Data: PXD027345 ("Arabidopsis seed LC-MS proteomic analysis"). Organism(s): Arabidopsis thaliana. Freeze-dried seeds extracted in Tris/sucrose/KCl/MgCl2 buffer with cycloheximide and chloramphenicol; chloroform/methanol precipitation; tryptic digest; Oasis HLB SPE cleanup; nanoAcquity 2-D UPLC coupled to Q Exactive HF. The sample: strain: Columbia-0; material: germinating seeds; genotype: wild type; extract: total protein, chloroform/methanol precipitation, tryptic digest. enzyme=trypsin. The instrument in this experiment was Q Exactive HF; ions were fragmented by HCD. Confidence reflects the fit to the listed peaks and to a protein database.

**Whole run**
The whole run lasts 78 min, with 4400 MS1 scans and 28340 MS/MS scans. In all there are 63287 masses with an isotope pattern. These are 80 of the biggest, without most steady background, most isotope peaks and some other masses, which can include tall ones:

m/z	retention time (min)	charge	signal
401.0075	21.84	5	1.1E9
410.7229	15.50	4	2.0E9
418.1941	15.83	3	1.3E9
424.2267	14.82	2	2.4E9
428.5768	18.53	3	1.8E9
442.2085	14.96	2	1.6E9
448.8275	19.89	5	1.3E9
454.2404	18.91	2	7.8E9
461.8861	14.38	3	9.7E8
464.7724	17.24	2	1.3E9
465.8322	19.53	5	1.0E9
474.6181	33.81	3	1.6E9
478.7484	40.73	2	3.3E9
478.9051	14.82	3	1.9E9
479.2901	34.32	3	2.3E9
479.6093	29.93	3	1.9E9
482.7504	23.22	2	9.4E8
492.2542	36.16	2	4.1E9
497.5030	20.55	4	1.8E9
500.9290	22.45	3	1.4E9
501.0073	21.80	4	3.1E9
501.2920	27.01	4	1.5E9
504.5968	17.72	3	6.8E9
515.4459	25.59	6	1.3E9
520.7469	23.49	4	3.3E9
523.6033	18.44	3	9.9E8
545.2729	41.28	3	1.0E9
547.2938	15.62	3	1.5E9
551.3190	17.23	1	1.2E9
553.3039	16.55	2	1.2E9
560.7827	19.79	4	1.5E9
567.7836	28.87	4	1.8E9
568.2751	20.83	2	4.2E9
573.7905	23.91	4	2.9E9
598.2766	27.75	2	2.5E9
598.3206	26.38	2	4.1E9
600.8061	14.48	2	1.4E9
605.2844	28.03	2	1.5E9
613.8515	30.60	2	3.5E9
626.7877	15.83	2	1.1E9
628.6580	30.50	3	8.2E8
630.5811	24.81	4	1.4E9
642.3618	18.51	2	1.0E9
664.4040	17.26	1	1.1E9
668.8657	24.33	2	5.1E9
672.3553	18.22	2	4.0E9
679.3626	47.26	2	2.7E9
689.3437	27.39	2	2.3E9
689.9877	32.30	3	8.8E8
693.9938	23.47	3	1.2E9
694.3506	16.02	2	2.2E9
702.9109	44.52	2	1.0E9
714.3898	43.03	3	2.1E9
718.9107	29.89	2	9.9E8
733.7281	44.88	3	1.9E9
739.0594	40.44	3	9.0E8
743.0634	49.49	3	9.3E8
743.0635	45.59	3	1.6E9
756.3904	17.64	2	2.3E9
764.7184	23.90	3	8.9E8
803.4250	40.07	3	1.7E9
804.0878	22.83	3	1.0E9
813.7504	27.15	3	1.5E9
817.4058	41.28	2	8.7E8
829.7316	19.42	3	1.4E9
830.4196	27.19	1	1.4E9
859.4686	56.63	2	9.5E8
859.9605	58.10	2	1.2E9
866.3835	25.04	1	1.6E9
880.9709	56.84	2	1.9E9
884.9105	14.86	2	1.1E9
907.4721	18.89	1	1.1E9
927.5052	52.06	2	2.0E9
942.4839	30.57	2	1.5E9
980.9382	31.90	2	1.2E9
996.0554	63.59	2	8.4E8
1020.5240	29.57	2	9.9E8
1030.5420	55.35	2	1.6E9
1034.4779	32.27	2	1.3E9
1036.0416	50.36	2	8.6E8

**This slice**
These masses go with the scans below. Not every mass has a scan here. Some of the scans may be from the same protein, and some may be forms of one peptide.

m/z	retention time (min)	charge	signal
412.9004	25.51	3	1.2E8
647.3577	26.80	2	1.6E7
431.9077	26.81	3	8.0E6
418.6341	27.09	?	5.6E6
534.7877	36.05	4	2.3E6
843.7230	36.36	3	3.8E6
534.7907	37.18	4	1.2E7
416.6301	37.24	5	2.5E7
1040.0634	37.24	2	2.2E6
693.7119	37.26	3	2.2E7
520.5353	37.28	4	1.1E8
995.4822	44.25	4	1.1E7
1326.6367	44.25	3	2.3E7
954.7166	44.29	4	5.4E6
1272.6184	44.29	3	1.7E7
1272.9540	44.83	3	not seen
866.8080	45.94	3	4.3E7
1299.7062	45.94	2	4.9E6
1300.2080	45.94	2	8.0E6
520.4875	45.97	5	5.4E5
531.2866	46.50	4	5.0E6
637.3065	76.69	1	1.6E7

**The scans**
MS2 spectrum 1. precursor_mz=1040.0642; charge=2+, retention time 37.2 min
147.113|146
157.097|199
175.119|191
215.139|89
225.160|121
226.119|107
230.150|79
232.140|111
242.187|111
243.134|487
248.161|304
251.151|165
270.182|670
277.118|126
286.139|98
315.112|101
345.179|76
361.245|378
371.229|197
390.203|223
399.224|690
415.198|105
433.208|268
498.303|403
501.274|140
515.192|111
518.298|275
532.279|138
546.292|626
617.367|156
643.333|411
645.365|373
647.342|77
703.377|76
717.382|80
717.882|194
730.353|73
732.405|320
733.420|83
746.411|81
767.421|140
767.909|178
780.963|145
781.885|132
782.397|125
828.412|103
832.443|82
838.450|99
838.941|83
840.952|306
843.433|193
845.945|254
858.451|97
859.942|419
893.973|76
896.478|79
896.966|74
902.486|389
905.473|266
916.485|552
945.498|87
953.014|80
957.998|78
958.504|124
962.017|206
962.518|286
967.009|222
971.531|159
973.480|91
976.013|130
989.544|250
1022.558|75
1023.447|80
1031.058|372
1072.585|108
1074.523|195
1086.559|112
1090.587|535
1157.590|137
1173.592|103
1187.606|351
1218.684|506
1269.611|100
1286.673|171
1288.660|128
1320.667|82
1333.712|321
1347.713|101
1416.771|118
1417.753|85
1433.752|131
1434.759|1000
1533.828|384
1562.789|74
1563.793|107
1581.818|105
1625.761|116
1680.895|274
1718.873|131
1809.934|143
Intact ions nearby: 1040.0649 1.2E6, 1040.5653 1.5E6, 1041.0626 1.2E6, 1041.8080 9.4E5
Peak identities: b13 at 1434.759 | b4 at 399.224 | b3 at 270.182 | b5 at 546.292 | b16++ at 916.485 | b10 at 1090.587 | b11 at 1218.684 | IE internal at 243.134 | b15++ at 859.942 | y4 at 498.303 | y13 at 1533.828 | y3 at 361.245 | b6 at 645.365 | prec-H2O++ at 1031.058 | y11 at 1333.712 | y6 at 732.405 | y14++ at 840.952 | y2 at 248.161 | y16++ M+1 at 962.518 | a5 at 518.298 | y14 at 1680.895 | y15++ at 905.473 | IEF internal at 390.203 | b17++ at 967.009 | y16++ at 962.017 | b2 at 157.097 | a4 at 371.229 | b13++ at 717.882 | b8-H2O at 843.433 | HI internal at 251.151 | a6 at 617.367 | y1 at 147.113 | y15 at 1809.934 | y13++ at 767.421 | b15 at 1718.873 | EF internal at 277.118 | b17-H2O++ M+1 at 958.504 | a3 at 242.187 | b14 at 1581.818 | b12 at 1347.713 | IT internal at 215.139 | y14-NH3++ at 832.443 | b7 at 746.411 | y16-H2O++ at 953.014 | y2-H2O at 230.150 | b17-H2O++ at 957.998 | TDK internal at 345.179 | y15-NH3++ at 896.966
Likeliest peptide: GVIEFVTDKTKESFHITK
Certainty: confident

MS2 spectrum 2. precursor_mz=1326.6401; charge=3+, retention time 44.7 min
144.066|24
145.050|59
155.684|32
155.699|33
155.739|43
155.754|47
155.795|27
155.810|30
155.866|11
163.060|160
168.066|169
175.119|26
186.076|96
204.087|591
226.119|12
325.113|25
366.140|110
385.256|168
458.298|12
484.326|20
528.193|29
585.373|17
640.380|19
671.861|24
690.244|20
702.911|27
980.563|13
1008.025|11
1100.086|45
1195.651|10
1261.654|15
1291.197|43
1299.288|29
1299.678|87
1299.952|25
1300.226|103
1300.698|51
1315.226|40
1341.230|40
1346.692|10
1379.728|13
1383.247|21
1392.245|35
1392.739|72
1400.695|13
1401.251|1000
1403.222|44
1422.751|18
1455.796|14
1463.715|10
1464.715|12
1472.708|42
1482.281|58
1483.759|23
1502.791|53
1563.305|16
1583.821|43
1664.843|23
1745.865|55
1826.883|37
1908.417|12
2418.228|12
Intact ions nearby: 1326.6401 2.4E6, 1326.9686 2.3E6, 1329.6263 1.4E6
Peak identities: Y1++ at 1401.251 | HexNAc oxonium at 204.087 | HexNAc-2H2O oxonium at 168.066 | y3 at 385.256 | HexHexNAc oxonium at 366.140 | HexNAc-H2O oxonium at 186.076 | Y5++ at 1745.865 | Y2++ at 1502.791 | Y3++ at 1583.821 | Hex2HexNAc oxonium at 528.193 | y1 at 175.119 | HexNAc fragment oxonium at 144.066 | b13++ at 671.861 | Y4++ at 1664.843 | y4 at 484.326 | b6 at 640.380 | y5 at 585.373 | b14 at 1455.796 | b10 at 980.563 | b12 at 1195.651
Likeliest peptide: GDVVRIPSGVTNFITNTN(+1378.48)QTVPLR as its M+1 isotope
Certainty: fairly confident

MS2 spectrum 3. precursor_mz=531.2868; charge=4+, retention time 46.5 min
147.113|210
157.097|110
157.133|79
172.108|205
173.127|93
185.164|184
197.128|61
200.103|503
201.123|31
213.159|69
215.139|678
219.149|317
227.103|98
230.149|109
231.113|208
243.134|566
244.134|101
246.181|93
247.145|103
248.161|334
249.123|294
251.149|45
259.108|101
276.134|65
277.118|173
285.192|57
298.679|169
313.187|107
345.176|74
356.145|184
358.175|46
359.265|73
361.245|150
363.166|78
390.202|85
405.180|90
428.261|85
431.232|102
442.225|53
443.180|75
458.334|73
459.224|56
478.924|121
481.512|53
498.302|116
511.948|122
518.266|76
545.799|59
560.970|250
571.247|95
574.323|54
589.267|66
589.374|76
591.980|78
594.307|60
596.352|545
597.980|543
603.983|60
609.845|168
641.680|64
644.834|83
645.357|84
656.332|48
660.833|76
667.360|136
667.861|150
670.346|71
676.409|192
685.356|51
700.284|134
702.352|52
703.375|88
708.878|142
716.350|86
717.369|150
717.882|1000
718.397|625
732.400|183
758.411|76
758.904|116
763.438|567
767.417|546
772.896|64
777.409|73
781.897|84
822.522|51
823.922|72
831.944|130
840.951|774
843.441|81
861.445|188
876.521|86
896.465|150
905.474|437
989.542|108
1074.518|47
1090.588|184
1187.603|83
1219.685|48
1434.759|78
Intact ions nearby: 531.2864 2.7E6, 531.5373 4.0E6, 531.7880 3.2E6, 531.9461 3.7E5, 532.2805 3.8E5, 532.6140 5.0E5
Compared with scan 1, this peptide measures about 43.00 Da heavier. Recurring here: that scan's y1, y2, y3, y4, y6, y13++, y14++ and y15++. Shifted by that mass: scan 1's b2 to 200.103, b3 to 313.187, b4 to 442.225.
Peak identities: y12++ at 717.882 | y14++ at 840.951 | IT internal at 215.139 | IE internal at 243.134 | y13++ at 767.417 | b2 at 200.103 | y15++ at 905.474 | y2 at 248.161 | FV-CO internal at 219.149 | EF-CO internal at 249.123 | y14+++ at 560.970 | y1 at 147.113 | a2 at 172.108 | y7 at 861.445 | y9 at 1090.588 | VI-CO internal at 185.164 | y6 at 732.400 | EF internal at 277.118 | y10++ at 609.845 | y11++ M+1 at 667.861 | y15-H2O++ at 896.465 | y3 at 361.245 | y12-H2O++ at 708.878 | y11++ at 667.360 | y14-H2O++ at 831.944 | y13+++ at 511.948 | y12+++ at 478.924 | y13-NH3++ at 758.904 | y4 at 498.302 | y2-H2O at 230.149 | y8 at 989.542 | b3 at 313.187 | FV internal at 247.145 | EF-H2O internal at 259.108 | VT-CO internal at 173.127 | IEF internal at 390.202 | y7-H2O at 843.441 | y12 at 1434.759 | y13-H2O++ at 758.411 | TDK internal at 345.176 | VI internal at 213.159 | y16+++ at 641.680 | IT-H2O internal at 197.128 | y15+++ at 603.983 | y9++ at 545.799 | a3 at 285.192 | b4 at 442.225 | y16++++ at 481.512 | HI internal at 251.149 | VT internal at 201.123
Likeliest peptide: (+43.01)-GVIEFVTDKTKESFHITK
Certainty: leaning

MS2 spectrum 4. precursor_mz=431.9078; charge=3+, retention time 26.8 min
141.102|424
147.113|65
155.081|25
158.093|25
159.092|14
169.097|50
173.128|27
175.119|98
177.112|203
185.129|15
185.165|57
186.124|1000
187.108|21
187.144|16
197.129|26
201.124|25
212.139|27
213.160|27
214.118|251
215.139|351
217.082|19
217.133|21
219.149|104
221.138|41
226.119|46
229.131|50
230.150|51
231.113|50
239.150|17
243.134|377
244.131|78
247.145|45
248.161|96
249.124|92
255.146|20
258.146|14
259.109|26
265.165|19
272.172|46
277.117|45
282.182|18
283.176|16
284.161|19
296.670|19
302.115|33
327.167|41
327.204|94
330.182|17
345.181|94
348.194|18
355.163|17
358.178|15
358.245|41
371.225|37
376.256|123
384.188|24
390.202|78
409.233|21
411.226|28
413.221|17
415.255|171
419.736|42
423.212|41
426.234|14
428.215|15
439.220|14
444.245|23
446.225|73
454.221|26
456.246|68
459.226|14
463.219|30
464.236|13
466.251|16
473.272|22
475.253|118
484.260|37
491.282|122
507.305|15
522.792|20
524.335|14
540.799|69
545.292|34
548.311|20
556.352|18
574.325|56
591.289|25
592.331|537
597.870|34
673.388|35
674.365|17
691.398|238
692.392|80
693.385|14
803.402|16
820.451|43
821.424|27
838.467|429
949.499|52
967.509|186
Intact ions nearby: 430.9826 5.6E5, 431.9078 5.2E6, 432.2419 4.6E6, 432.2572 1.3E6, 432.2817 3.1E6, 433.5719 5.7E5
Peak identities: a2 at 186.124 | y5 at 592.331 | y7 at 838.467 | IE internal at 243.134 | IE-CO internal at 215.139 | b2 at 214.118 | y6 at 691.398 | y8 at 967.509 | y3 at 376.256 | y4 at 491.282 | y8-H2O++ at 475.253 | FV-CO internal at 219.149 | y2 at 248.161 | b3 at 327.204 | EF-CO internal at 249.124 | IEF internal at 390.202 | DK internal at 244.131 | TDKT internal at 446.225 | y9++ at 540.799 | b4 at 456.246 | y1 at 147.113 | VI-CO internal at 185.165 | y5-H2O at 574.325 | y8-H2O at 949.499 | y2-H2O at 230.150 | EF internal at 277.117 | FV internal at 247.145 | y7-H2O at 820.451 | y7++ at 419.736 | y3-H2O at 358.245 | y8++ at 484.260 | y6-H2O at 673.388 | FVTD internal at 463.219 | y7-NH3++ at 411.226 | VT-CO internal at 173.128 | VI internal at 213.160 | EF-H2O internal at 259.109 | VT internal at 201.124 | VTDK internal at 444.245 | y4-H2O at 473.272 | y5++ at 296.670 | TD internal at 217.082 | FVT internal at 348.194 | FVT-H2O internal at 330.182 | prec-NH3+++ at 426.234
Likeliest peptide: (+57.02)-GVIEFVTDKTK
Certainty: leaning

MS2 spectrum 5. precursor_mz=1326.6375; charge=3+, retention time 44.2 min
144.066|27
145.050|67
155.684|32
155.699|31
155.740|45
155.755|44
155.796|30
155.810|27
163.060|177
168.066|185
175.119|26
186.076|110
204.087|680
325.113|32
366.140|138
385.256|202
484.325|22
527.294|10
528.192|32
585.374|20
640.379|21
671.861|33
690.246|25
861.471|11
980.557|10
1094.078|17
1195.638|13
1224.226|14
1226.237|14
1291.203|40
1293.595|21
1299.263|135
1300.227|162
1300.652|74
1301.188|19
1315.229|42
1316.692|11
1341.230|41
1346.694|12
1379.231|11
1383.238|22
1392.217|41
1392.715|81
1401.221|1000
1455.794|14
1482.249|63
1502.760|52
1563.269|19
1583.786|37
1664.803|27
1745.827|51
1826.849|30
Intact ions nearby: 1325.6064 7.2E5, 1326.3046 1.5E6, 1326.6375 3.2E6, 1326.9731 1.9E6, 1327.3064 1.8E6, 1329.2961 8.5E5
Peak identities: none
Likeliest peptide: no confident match

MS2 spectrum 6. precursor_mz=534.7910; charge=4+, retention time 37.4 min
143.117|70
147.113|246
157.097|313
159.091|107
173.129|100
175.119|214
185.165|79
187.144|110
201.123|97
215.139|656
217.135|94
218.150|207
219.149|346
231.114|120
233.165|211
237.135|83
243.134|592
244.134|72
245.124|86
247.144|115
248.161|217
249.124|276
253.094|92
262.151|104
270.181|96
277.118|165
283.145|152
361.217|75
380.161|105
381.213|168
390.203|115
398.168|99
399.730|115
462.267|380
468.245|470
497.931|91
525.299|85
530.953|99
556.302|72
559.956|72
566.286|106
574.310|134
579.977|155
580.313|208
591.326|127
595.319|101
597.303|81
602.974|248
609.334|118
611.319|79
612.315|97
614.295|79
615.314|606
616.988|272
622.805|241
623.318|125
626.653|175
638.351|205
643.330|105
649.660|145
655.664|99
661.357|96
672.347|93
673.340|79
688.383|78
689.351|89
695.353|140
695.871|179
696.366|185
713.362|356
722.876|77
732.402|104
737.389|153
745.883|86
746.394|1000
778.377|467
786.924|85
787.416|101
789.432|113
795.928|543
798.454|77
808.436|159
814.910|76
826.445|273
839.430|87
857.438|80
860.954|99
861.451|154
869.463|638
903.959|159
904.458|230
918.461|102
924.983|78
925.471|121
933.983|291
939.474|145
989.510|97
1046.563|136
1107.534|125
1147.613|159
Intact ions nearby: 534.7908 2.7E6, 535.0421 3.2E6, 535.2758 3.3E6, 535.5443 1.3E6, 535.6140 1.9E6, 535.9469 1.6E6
Compared with scan 1, this peptide measures about 57.02 Da heavier. Recurring here: that scan's b2, b3, y1, y2 and y6. Shifted by that mass, divided by the ion's charge: that scan's y13++ to 795.928, y14++ to 869.463, y15++ to 933.983.
Peak identities: y14++ at 869.463 | y13++ at 795.928 | b2 at 157.097 | y15++ at 933.983 | y1 at 147.113 | y2 at 248.161 | y14+++ M+1 at 580.313 | b11++ at 638.351 | y11++ M+1 at 696.366 | y11++ at 695.871 | b4-H2O at 381.213 | y9 at 1147.613 | y14+++ at 579.977 | y14-NH3++ M+1 at 861.451 | b13-H2O++ at 737.389 | y8 at 1046.563 | y9++ at 574.310 | y15-NH3++ at 925.471 | IEF internal at 390.203 | y6 at 732.402 | y13-NH3++ at 787.416 | y13+++ at 530.953 | y14-NH3++ at 860.954 | b3 at 270.181 | b13+++ at 497.931 | y13-H2O++ at 786.924 | y15-H2O++ at 924.983
Likeliest peptide: GVIEFVTDKTK(+57.02)ESFHITK
Certainty: tentative
Alternative assignments: GVIEFVTDKTKESFH(+57.02)ITK [doubtful]
The doubt is over which residue is modified.

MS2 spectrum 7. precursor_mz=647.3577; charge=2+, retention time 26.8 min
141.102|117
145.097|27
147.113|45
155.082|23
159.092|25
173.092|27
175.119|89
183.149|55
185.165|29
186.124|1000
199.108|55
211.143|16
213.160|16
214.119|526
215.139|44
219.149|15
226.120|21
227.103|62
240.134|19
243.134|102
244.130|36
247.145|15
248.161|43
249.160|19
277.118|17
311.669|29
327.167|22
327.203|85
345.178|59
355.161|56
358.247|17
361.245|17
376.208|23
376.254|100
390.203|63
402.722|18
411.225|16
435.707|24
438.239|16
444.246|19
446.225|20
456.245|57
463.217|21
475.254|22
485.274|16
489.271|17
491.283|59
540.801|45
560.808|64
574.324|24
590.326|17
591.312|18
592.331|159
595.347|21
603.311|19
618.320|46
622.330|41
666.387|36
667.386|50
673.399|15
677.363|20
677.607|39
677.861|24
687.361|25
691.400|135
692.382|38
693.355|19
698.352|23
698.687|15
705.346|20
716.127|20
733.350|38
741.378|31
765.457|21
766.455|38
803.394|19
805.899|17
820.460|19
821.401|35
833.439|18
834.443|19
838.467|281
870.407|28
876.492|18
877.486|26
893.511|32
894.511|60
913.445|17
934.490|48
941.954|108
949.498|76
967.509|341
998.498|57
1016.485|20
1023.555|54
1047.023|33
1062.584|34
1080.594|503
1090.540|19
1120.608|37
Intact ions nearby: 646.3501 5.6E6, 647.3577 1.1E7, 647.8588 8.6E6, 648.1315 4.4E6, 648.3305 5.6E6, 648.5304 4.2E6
Peak identities: a2 at 186.124 | b2 at 214.119 | y9 at 1080.594 | y8 at 967.509 | y7 at 838.467 | y5 at 592.331 | y6 at 691.400 | IE internal at 243.134 | y3 at 376.254 | b3 at 327.203 | y8-H2O at 949.498 | IEF internal at 390.203 | y4 at 491.283 | TDK internal at 345.178 | b4 at 456.245 | y1 at 147.113 | y9++ at 540.801 | IE-CO internal at 215.139 | y2 at 248.161 | DK internal at 244.130 | y9-H2O at 1062.584 | VI-CO internal at 185.165 | y5-H2O at 574.324 | y8-H2O++ at 475.254 | TDK-H2O internal at 327.167 | FVTD internal at 463.217 | TDKT internal at 446.225 | VTDK internal at 444.246 | b5 at 603.311 | y7-H2O at 820.460 | y3-H2O at 358.247 | EF internal at 277.118 | VIEF internal at 489.271 | y7-NH3++ at 411.225 | VI internal at 213.160 | b4-H2O at 438.239 | FV internal at 247.145 | FV-CO internal at 219.149
Likeliest peptide: (+57.02)-GVIEFVTDKTK
Certainty: leaning

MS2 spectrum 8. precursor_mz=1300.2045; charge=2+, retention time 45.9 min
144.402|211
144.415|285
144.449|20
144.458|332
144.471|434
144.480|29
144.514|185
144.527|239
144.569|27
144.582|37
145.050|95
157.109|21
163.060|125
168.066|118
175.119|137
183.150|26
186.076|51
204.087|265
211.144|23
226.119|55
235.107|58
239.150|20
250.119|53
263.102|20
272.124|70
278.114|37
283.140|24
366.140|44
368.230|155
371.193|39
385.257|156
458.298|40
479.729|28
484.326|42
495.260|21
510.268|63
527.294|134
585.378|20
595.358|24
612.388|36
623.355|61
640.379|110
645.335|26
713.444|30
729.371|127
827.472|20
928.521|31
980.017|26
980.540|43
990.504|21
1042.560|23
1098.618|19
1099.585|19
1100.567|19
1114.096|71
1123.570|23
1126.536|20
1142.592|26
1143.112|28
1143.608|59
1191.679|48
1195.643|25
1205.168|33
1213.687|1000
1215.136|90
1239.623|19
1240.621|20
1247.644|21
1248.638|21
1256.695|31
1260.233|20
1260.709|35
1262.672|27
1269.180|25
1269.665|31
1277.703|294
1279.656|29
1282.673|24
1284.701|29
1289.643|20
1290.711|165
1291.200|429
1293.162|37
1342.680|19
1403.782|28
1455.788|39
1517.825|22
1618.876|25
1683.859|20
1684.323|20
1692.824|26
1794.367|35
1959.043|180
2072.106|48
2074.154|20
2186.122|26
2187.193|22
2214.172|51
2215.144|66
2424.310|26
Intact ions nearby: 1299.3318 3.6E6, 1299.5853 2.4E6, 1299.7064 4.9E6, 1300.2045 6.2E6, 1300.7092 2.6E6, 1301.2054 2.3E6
Peak identities: y22++ at 1213.687 | prec-NH3++ at 1291.200 | y18 at 1959.043 | prec-H2O++ at 1290.711 | y3 at 385.257 | y3-NH3 at 368.230 | y1 at 175.119 | b5 at 527.294 | b6 at 640.379 | b3 at 272.124 | b5-NH3 at 510.268 | b6-NH3 at 623.355 | y10 at 1143.608 | b21 at 2214.172 | y19 at 2072.106 | b10 at 980.540 | y4 at 484.326 | b14 at 1455.788 | b4 at 371.193 | a6 at 612.388 | y22-NH3++ at 1205.168 | y8 at 928.521 | y11 at 1256.695 | y6 at 713.444 | y12 at 1403.782 | y23-NH3++ at 1262.672 | y18++ at 980.017 | IP-CO internal at 183.150 | b23 at 2424.310 | b12 at 1195.643 | y14 at 1618.876 | y9 at 1042.560 | IP internal at 211.144 | y13 at 1517.825 | y1-H2O at 157.109 | y7 at 827.472 | y5 at 585.378
Likeliest peptide: GDVVRIPSGVTNFITNTNQTVPLR as its M+1 isotope
Certainty: confident

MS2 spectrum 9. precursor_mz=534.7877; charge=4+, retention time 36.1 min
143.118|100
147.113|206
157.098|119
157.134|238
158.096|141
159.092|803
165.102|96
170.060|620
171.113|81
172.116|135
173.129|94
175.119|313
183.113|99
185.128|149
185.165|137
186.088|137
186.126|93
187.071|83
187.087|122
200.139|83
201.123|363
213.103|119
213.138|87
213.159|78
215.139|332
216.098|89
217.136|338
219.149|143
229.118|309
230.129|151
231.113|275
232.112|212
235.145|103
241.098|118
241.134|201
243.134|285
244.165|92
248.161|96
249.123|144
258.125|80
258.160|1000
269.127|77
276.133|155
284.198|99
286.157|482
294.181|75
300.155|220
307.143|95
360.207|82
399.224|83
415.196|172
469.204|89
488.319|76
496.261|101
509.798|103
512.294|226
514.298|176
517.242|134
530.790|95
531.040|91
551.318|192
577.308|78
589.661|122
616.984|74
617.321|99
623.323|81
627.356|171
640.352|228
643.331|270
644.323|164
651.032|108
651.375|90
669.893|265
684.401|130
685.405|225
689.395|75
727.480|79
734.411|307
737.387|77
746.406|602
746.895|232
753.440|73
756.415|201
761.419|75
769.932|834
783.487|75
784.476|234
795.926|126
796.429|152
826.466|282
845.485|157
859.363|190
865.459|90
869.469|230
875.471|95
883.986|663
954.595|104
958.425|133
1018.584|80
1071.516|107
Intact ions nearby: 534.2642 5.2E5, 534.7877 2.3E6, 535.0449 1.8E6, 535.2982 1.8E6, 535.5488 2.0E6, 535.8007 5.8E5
Peak identities: none
Likeliest peptide: not identified

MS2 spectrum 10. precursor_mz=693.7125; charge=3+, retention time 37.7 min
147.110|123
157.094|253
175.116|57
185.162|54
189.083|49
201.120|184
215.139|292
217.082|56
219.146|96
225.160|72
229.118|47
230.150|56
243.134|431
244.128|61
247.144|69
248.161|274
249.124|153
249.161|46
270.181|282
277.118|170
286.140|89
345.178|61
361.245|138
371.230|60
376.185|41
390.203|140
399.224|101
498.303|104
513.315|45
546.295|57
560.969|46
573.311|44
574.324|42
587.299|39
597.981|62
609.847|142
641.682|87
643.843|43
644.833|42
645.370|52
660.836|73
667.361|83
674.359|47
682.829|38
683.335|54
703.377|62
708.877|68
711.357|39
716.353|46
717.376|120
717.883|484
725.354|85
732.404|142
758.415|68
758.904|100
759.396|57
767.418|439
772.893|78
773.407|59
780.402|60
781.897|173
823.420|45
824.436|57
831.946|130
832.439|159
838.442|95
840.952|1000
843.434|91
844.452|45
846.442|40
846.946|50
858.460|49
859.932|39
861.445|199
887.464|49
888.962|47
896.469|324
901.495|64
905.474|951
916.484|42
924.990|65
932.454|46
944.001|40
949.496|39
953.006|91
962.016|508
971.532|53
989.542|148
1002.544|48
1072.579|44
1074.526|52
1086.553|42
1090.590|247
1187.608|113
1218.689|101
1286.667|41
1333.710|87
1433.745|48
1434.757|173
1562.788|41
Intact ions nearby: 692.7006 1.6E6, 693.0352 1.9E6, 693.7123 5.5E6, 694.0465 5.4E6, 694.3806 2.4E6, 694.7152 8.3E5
Same neutral mass as scan 1, at another charge and at about the same time. The peaks in common include scan 1's y3, y4, y6, y11, y13++, y14++, y15++ and y16++.
Peak identities: y14++ at 840.952 | y15++ at 905.474 | y16++ at 962.016 | b13++ at 717.883 | y13++ at 767.418 | IE internal at 243.134 | y15-H2O++ at 896.469 | IT internal at 215.139 | b3 at 270.181 | y2 at 248.161 | b2 at 157.094 | b10 at 1090.590 | b8 at 861.445 | b13 at 1434.757 | EF internal at 277.118 | y14-NH3++ at 832.439 | EF-CO internal at 249.124 | b9 at 989.542 | b11++ at 609.847 | y6 at 732.404 | IEF internal at 390.203 | y3 at 361.245 | y14-H2O++ at 831.946 | y4 at 498.303 | b4 at 399.224 | b11 at 1218.689 | y13-NH3++ at 758.904 | y16-H2O++ at 953.006 | b8-H2O at 843.434 | y11 at 1333.710 | y16+++ at 641.682 | y11++ at 667.361 | FV internal at 247.144 | y13-H2O++ at 758.415 | b13-H2O++ at 708.877 | TDK internal at 345.178 | DK internal at 244.128 | a4 at 371.230 | b5 at 546.295 | TD internal at 217.082 | y2-H2O at 230.150 | b9-H2O at 971.532 | b6 at 645.370 | y17-H2O++ at 1002.544 | b12++ at 674.359 | b10-H2O at 1072.579 | b16++ at 916.484 | EFV internal at 376.185 | b15++ at 859.932
Likeliest peptide: GVIEFVTDKTKESFHITK
Certainty: confident

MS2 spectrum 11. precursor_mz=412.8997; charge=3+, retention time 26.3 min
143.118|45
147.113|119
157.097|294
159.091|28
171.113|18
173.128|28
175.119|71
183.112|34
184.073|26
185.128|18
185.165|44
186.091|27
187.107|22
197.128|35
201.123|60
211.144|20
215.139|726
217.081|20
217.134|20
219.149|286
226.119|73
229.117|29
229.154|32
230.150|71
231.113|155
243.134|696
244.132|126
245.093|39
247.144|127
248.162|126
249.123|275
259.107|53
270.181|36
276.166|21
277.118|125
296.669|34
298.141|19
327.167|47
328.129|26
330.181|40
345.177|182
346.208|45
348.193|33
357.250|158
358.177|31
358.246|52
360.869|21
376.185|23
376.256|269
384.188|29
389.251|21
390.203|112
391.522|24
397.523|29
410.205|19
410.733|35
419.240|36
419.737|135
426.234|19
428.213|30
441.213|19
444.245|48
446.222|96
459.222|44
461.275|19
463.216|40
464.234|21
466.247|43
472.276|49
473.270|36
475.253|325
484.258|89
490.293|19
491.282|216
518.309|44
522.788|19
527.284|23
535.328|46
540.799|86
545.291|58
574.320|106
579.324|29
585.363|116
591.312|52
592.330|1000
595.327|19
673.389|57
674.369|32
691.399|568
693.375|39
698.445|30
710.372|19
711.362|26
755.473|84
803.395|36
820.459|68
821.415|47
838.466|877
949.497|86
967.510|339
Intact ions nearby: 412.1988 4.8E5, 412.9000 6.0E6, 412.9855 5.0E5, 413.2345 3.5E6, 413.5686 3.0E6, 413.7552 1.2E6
Relative to scan 1, this peptide measures about 842.44 Da lighter. The peaks in common include that scan's b2, b3, y1 and y2. Shifted by that mass, divided by the ion's charge: scan 1's y11 to 491.282 (y4 here), y13 to 691.399 (y6 here), y14 to 838.466 (y7 here), y14++ to 419.737 (y7++ here), y15 to 967.510 (y8 here).
Peak identities: y5 at 592.330 | y7 at 838.466 | IE-CO internal at 215.139 | IE internal at 243.134 | y6 at 691.399 | y8 at 967.510 | y8-H2O++ at 475.253 | b2 at 157.097 | FV-CO internal at 219.149 | EF-CO internal at 249.123 | y3 at 376.256 | y4 at 491.282 | TDK internal at 345.177 | y7++ at 419.737 | FV internal at 247.144 | DK internal at 244.132 | y2 at 248.162 | EF internal at 277.118 | y1 at 147.113 | IEF internal at 390.203 | y5-H2O at 574.320 | TDKT internal at 446.222 | y8++ at 484.258 | y8-H2O at 949.497 | y9++ at 540.799 | y2-H2O at 230.150 | y7-H2O at 820.459 | VT internal at 201.123 | y6-H2O at 673.389 | EF-H2O internal at 259.107 | y3-H2O at 358.246 | VTDK internal at 444.245 | TDK-H2O internal at 327.167 | FVT-H2O internal at 330.181 | FVTD internal at 463.216 | y4-H2O at 473.270 | b3 at 270.181 | y7-H2O++ at 410.733 | VT-H2O internal at 183.112 | y5++ at 296.669 | FVT internal at 348.193 | y6-NH3 at 674.369 | EFV-H2O internal at 358.177 | VT-CO internal at 173.128 | EFV internal at 376.185 | y9+++ at 360.869 | TD internal at 217.081
Likeliest peptide: GVIEFVTDKTK
Certainty: confident

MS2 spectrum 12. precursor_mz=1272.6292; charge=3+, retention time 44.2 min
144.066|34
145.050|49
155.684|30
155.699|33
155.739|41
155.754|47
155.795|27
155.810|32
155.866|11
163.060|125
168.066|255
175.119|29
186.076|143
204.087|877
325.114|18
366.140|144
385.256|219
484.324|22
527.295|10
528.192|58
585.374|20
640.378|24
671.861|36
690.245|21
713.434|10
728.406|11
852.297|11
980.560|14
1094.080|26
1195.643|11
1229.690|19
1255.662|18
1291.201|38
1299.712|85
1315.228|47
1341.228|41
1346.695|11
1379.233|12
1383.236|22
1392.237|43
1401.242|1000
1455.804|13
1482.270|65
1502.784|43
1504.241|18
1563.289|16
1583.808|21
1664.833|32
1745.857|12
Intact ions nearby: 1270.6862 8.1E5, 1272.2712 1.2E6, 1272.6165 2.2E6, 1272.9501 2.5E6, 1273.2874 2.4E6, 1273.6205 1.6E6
Peak identities: Y1++ at 1401.242 | HexNAc oxonium at 204.087 | HexNAc-2H2O oxonium at 168.066 | y3 at 385.256 | HexHexNAc oxonium at 366.140 | HexNAc-H2O oxonium at 186.076 | Y0++ at 1299.712 | Hex2HexNAc oxonium at 528.192 | Y2++ at 1502.784 | b13++ at 671.861 | HexNAc fragment oxonium at 144.066 | Y4++ at 1664.833 | y1 at 175.119 | b6 at 640.378 | y4 at 484.324 | Y3++ at 1583.808 | y5 at 585.374 | b10 at 980.560 | b14 at 1455.804 | Y5++ at 1745.857 | b14++ at 728.406 | b12 at 1195.643 | b5 at 527.295 | y6 at 713.434
Likeliest peptide: GDVVRIPSGVTNFITNTNQTVPLR carrying about 1216 Da of N-glycan of unsettled composition, taking the precursor as the M+1 isotope peak
Certainty: fairly confident

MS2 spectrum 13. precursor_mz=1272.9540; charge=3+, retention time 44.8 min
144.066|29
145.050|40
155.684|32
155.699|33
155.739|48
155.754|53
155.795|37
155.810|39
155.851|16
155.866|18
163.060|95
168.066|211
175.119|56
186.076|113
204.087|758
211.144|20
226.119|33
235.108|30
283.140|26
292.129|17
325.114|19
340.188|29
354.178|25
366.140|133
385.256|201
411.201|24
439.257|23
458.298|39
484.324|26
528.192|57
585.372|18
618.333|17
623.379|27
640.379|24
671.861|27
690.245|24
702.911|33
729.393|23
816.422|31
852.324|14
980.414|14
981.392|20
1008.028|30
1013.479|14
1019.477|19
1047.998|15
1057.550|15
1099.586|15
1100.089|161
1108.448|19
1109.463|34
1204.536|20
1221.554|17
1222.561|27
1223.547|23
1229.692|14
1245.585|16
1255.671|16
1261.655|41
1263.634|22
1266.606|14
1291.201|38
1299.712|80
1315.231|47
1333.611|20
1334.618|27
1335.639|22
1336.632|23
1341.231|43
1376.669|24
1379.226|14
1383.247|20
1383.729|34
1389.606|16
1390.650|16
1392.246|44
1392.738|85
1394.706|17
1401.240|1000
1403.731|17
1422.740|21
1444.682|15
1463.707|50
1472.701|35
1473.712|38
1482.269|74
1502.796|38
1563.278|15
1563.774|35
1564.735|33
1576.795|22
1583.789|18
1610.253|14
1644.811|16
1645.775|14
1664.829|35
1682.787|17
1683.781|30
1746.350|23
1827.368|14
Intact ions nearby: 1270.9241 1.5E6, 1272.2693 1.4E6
Peak identities: Y1++ at 1401.240 | HexNAc oxonium at 204.087 | HexNAc-2H2O oxonium at 168.066 | y3 at 385.256 | HexHexNAc oxonium at 366.140 | HexNAc-H2O oxonium at 186.076 | Y0++ at 1299.712 | Hex2HexNAc oxonium at 528.192 | y1 at 175.119 | Y2++ at 1502.796 | Y4++ at 1664.829 | HexNAc fragment oxonium at 144.066 | b13++ at 671.861 | y4 at 484.324 | b6 at 640.379 | IP internal at 211.144 | y5 at 585.372
Likeliest peptide: GDVVRIPSGVTNFITNTN(+1216.42)QTVPLR as its M+2 isotope
Certainty: fairly confident

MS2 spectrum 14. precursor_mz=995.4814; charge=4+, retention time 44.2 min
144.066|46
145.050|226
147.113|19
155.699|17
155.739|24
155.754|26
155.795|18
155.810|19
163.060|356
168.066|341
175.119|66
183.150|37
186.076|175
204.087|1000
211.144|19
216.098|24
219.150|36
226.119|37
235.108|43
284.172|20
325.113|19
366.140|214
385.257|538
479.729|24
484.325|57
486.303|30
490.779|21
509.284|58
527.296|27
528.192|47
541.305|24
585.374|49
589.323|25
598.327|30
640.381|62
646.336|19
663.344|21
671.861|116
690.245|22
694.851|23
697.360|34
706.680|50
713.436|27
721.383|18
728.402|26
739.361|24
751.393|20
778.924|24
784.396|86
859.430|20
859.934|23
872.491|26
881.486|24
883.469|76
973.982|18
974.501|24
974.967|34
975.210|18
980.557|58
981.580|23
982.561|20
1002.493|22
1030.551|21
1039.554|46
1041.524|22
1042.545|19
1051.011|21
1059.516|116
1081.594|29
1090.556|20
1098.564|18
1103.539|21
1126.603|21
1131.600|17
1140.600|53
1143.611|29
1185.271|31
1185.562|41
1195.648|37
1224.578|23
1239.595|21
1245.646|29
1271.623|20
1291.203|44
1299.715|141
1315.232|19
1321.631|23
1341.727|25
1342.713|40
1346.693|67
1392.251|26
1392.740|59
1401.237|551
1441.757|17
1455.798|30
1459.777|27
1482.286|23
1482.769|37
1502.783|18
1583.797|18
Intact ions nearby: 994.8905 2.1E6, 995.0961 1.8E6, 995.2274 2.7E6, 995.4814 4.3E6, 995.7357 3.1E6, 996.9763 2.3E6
Peak identities: HexNAc oxonium at 204.087 | Y1++ at 1401.237 | y3 at 385.257 | HexNAc-2H2O oxonium at 168.066 | HexHexNAc oxonium at 366.140 | HexNAc-H2O oxonium at 186.076 | Y0++ at 1299.715 | b13++ at 671.861 | y1 at 175.119 | b6 at 640.381 | b10 at 980.557 | b5-H2O at 509.284 | y4 at 484.325 | y5 at 585.374 | Hex2HexNAc oxonium at 528.192 | HexNAc fragment oxonium at 144.066 | b13 at 1342.713 | IP-CO internal at 183.150 | b12 at 1195.648 | b12++ at 598.327 | b14 at 1455.798 | b11 at 1081.594 | y10 at 1143.611 | b5 at 527.296 | y6 at 713.436 | b14++ at 728.402 | b12-H2O++ at 589.323 | b15++ at 778.924 | b11++ at 541.305 | b9 at 881.486 | TN internal at 216.098 | b10++ at 490.779 | b13-NH3++ at 663.344 | IP internal at 211.144 | Y3++ at 1583.797 | Y2++ at 1502.783 | b21-H2O++ at 1098.564
Likeliest peptide: GDVVRIPSGVTNFITNTN(+1378.48)QTVPLR as its M+2 isotope
Certainty: fairly confident

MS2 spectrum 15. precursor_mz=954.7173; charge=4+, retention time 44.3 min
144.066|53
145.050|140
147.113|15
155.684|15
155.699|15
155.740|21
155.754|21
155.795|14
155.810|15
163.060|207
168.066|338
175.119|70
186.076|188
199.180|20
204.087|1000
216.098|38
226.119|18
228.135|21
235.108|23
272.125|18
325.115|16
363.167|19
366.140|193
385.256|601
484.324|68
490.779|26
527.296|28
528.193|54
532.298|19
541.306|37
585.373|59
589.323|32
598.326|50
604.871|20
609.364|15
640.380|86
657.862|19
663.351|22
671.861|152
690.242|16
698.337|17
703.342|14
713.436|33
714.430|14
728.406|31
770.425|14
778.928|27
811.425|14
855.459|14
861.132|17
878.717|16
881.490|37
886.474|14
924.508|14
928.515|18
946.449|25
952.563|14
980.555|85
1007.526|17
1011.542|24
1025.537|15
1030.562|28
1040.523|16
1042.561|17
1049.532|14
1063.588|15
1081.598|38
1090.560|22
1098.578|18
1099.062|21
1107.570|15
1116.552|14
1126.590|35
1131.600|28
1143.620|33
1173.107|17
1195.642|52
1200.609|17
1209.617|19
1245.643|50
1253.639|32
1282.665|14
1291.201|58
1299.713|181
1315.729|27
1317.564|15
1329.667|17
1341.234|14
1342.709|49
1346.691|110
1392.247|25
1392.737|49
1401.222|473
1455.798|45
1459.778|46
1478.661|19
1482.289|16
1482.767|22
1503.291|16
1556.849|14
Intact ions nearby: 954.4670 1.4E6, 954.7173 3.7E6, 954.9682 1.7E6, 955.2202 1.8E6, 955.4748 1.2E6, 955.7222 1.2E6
Peak identities: none
Likeliest peptide: no confident match

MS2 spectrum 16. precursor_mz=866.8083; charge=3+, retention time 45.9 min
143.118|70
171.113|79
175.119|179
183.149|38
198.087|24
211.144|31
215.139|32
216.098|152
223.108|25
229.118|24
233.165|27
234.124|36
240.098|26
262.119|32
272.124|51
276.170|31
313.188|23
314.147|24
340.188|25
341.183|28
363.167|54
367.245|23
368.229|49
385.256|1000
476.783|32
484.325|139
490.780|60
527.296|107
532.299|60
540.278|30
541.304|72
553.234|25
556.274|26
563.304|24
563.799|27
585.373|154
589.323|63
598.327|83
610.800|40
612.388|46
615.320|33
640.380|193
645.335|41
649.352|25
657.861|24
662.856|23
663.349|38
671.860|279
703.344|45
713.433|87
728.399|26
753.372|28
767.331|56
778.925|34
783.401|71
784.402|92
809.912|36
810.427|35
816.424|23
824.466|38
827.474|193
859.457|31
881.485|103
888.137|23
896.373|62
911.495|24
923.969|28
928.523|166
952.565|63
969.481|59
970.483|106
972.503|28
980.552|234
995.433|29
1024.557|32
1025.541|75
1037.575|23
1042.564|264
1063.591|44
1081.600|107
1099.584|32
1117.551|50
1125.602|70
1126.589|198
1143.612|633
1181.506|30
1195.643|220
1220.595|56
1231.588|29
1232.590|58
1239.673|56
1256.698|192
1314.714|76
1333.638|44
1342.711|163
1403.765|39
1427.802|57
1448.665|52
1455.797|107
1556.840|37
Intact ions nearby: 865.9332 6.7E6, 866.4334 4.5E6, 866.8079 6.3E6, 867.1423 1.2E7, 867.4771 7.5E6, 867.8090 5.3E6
Peak identities: y3 at 385.256 | y10 at 1143.612 | b13++ at 671.860 | y9 at 1042.564 | b10 at 980.552 | b12 at 1195.643 | y10-NH3 at 1126.589 | b6 at 640.380 | y7 at 827.474 | y11 at 1256.698 | y1 at 175.119 | y8 at 928.523 | b13 at 1342.711 | y5 at 585.373 | TN internal at 216.098 | y4 at 484.325 | b14 at 1455.797 | b11 at 1081.600 | b5 at 527.296 | b9 at 881.485 | y6 at 713.433 | b12++ at 598.327 | a13 at 1314.714 | y9-NH3 at 1025.541 | b11++ at 541.304 | y10-H2O at 1125.602 | b12-H2O++ at 589.323 | a10 at 952.565 | b10++ at 490.780 | b11-H2O++ at 532.299 | a14 at 1427.802 | y11-NH3 at 1239.673 | TNF internal at 363.167 | b3 at 272.124 | y3-NH3 at 368.229 | a6 at 612.388 | b11-H2O at 1063.591 | y12 at 1403.765 | b8 at 824.466 | b13-NH3++ at 663.349 | IP-CO internal at 183.149 | b15 at 1556.840 | NF-CO internal at 234.124 | b15++ at 778.925 | IT internal at 215.139 | y9-H2O at 1024.557 | NF internal at 262.119 | IP internal at 211.144 | PSGV internal at 341.183 | y10-NH3++ at 563.799 | PSGVTN internal at 556.274 | b14++ at 728.399 | y10-H2O++ at 563.304 | TN-H2O internal at 198.087 | y8-NH3 at 911.495 | b13-H2O++ at 662.856 | y3-H2O at 367.245
Likeliest peptide: GDVVRIPSGVTNFITNTNQTVPLR
Certainty: confident

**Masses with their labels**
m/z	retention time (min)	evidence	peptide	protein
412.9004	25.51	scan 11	GVIEFVTDKTK	PAP85
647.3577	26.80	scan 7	(+57.02)-GVIEFVTDKTK (uncertain)	PAP85, if the peptide is right
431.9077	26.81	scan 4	(+57.02)-GVIEFVTDKTK (uncertain)	PAP85, if the peptide is right
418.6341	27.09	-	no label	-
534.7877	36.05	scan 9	no label	-
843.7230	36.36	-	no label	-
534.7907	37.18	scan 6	GVIEFVTDKTK(+57.02)ESFHITK (uncertain)	PAP85, if the peptide is right
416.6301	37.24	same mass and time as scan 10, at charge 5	GVIEFVTDKTKESFHITK	PAP85
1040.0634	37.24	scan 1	GVIEFVTDKTKESFHITK	PAP85
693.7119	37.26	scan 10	GVIEFVTDKTKESFHITK	PAP85
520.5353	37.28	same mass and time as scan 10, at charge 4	GVIEFVTDKTKESFHITK	PAP85
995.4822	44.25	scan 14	GDVVRIPSGVTNFITNTN(+1378.48)QTVPLR as its M+2 isotope	PAP85
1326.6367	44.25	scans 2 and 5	GDVVRIPSGVTNFITNTN(+1378.48)QTVPLR as its M+1 isotope	PAP85
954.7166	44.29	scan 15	no label	-
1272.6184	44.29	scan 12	GDVVRIPSGVTNFITNTNQTVPLR with an N-glycan of about 1216 Da, composition not settled, taking the precursor as the M+1 isotope peak	PAP85
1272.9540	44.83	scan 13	GDVVRIPSGVTNFITNTN(+1216.42)QTVPLR as its M+2 isotope	PAP85
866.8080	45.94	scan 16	GDVVRIPSGVTNFITNTNQTVPLR	PAP85
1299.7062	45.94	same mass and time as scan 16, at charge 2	GDVVRIPSGVTNFITNTNQTVPLR	PAP85
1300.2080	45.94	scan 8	GDVVRIPSGVTNFITNTNQTVPLR as its M+1 isotope	PAP85
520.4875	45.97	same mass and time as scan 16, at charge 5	GDVVRIPSGVTNFITNTNQTVPLR	PAP85
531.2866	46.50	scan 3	(+43.01)-GVIEFVTDKTKESFHITK (uncertain)	PAP85, if the peptide is right
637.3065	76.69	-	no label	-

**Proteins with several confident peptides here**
- Scans 1, 2, 8, 10, 11, 12, 13, 14 and 16: 3 peptides of Vicilin-like seed storage protein At3g22640 (PAP85, Q9LUJ7). These scans cover residues 133-174 of its 486 residues. Scans 3, 4, 6 and 7 may belong here too.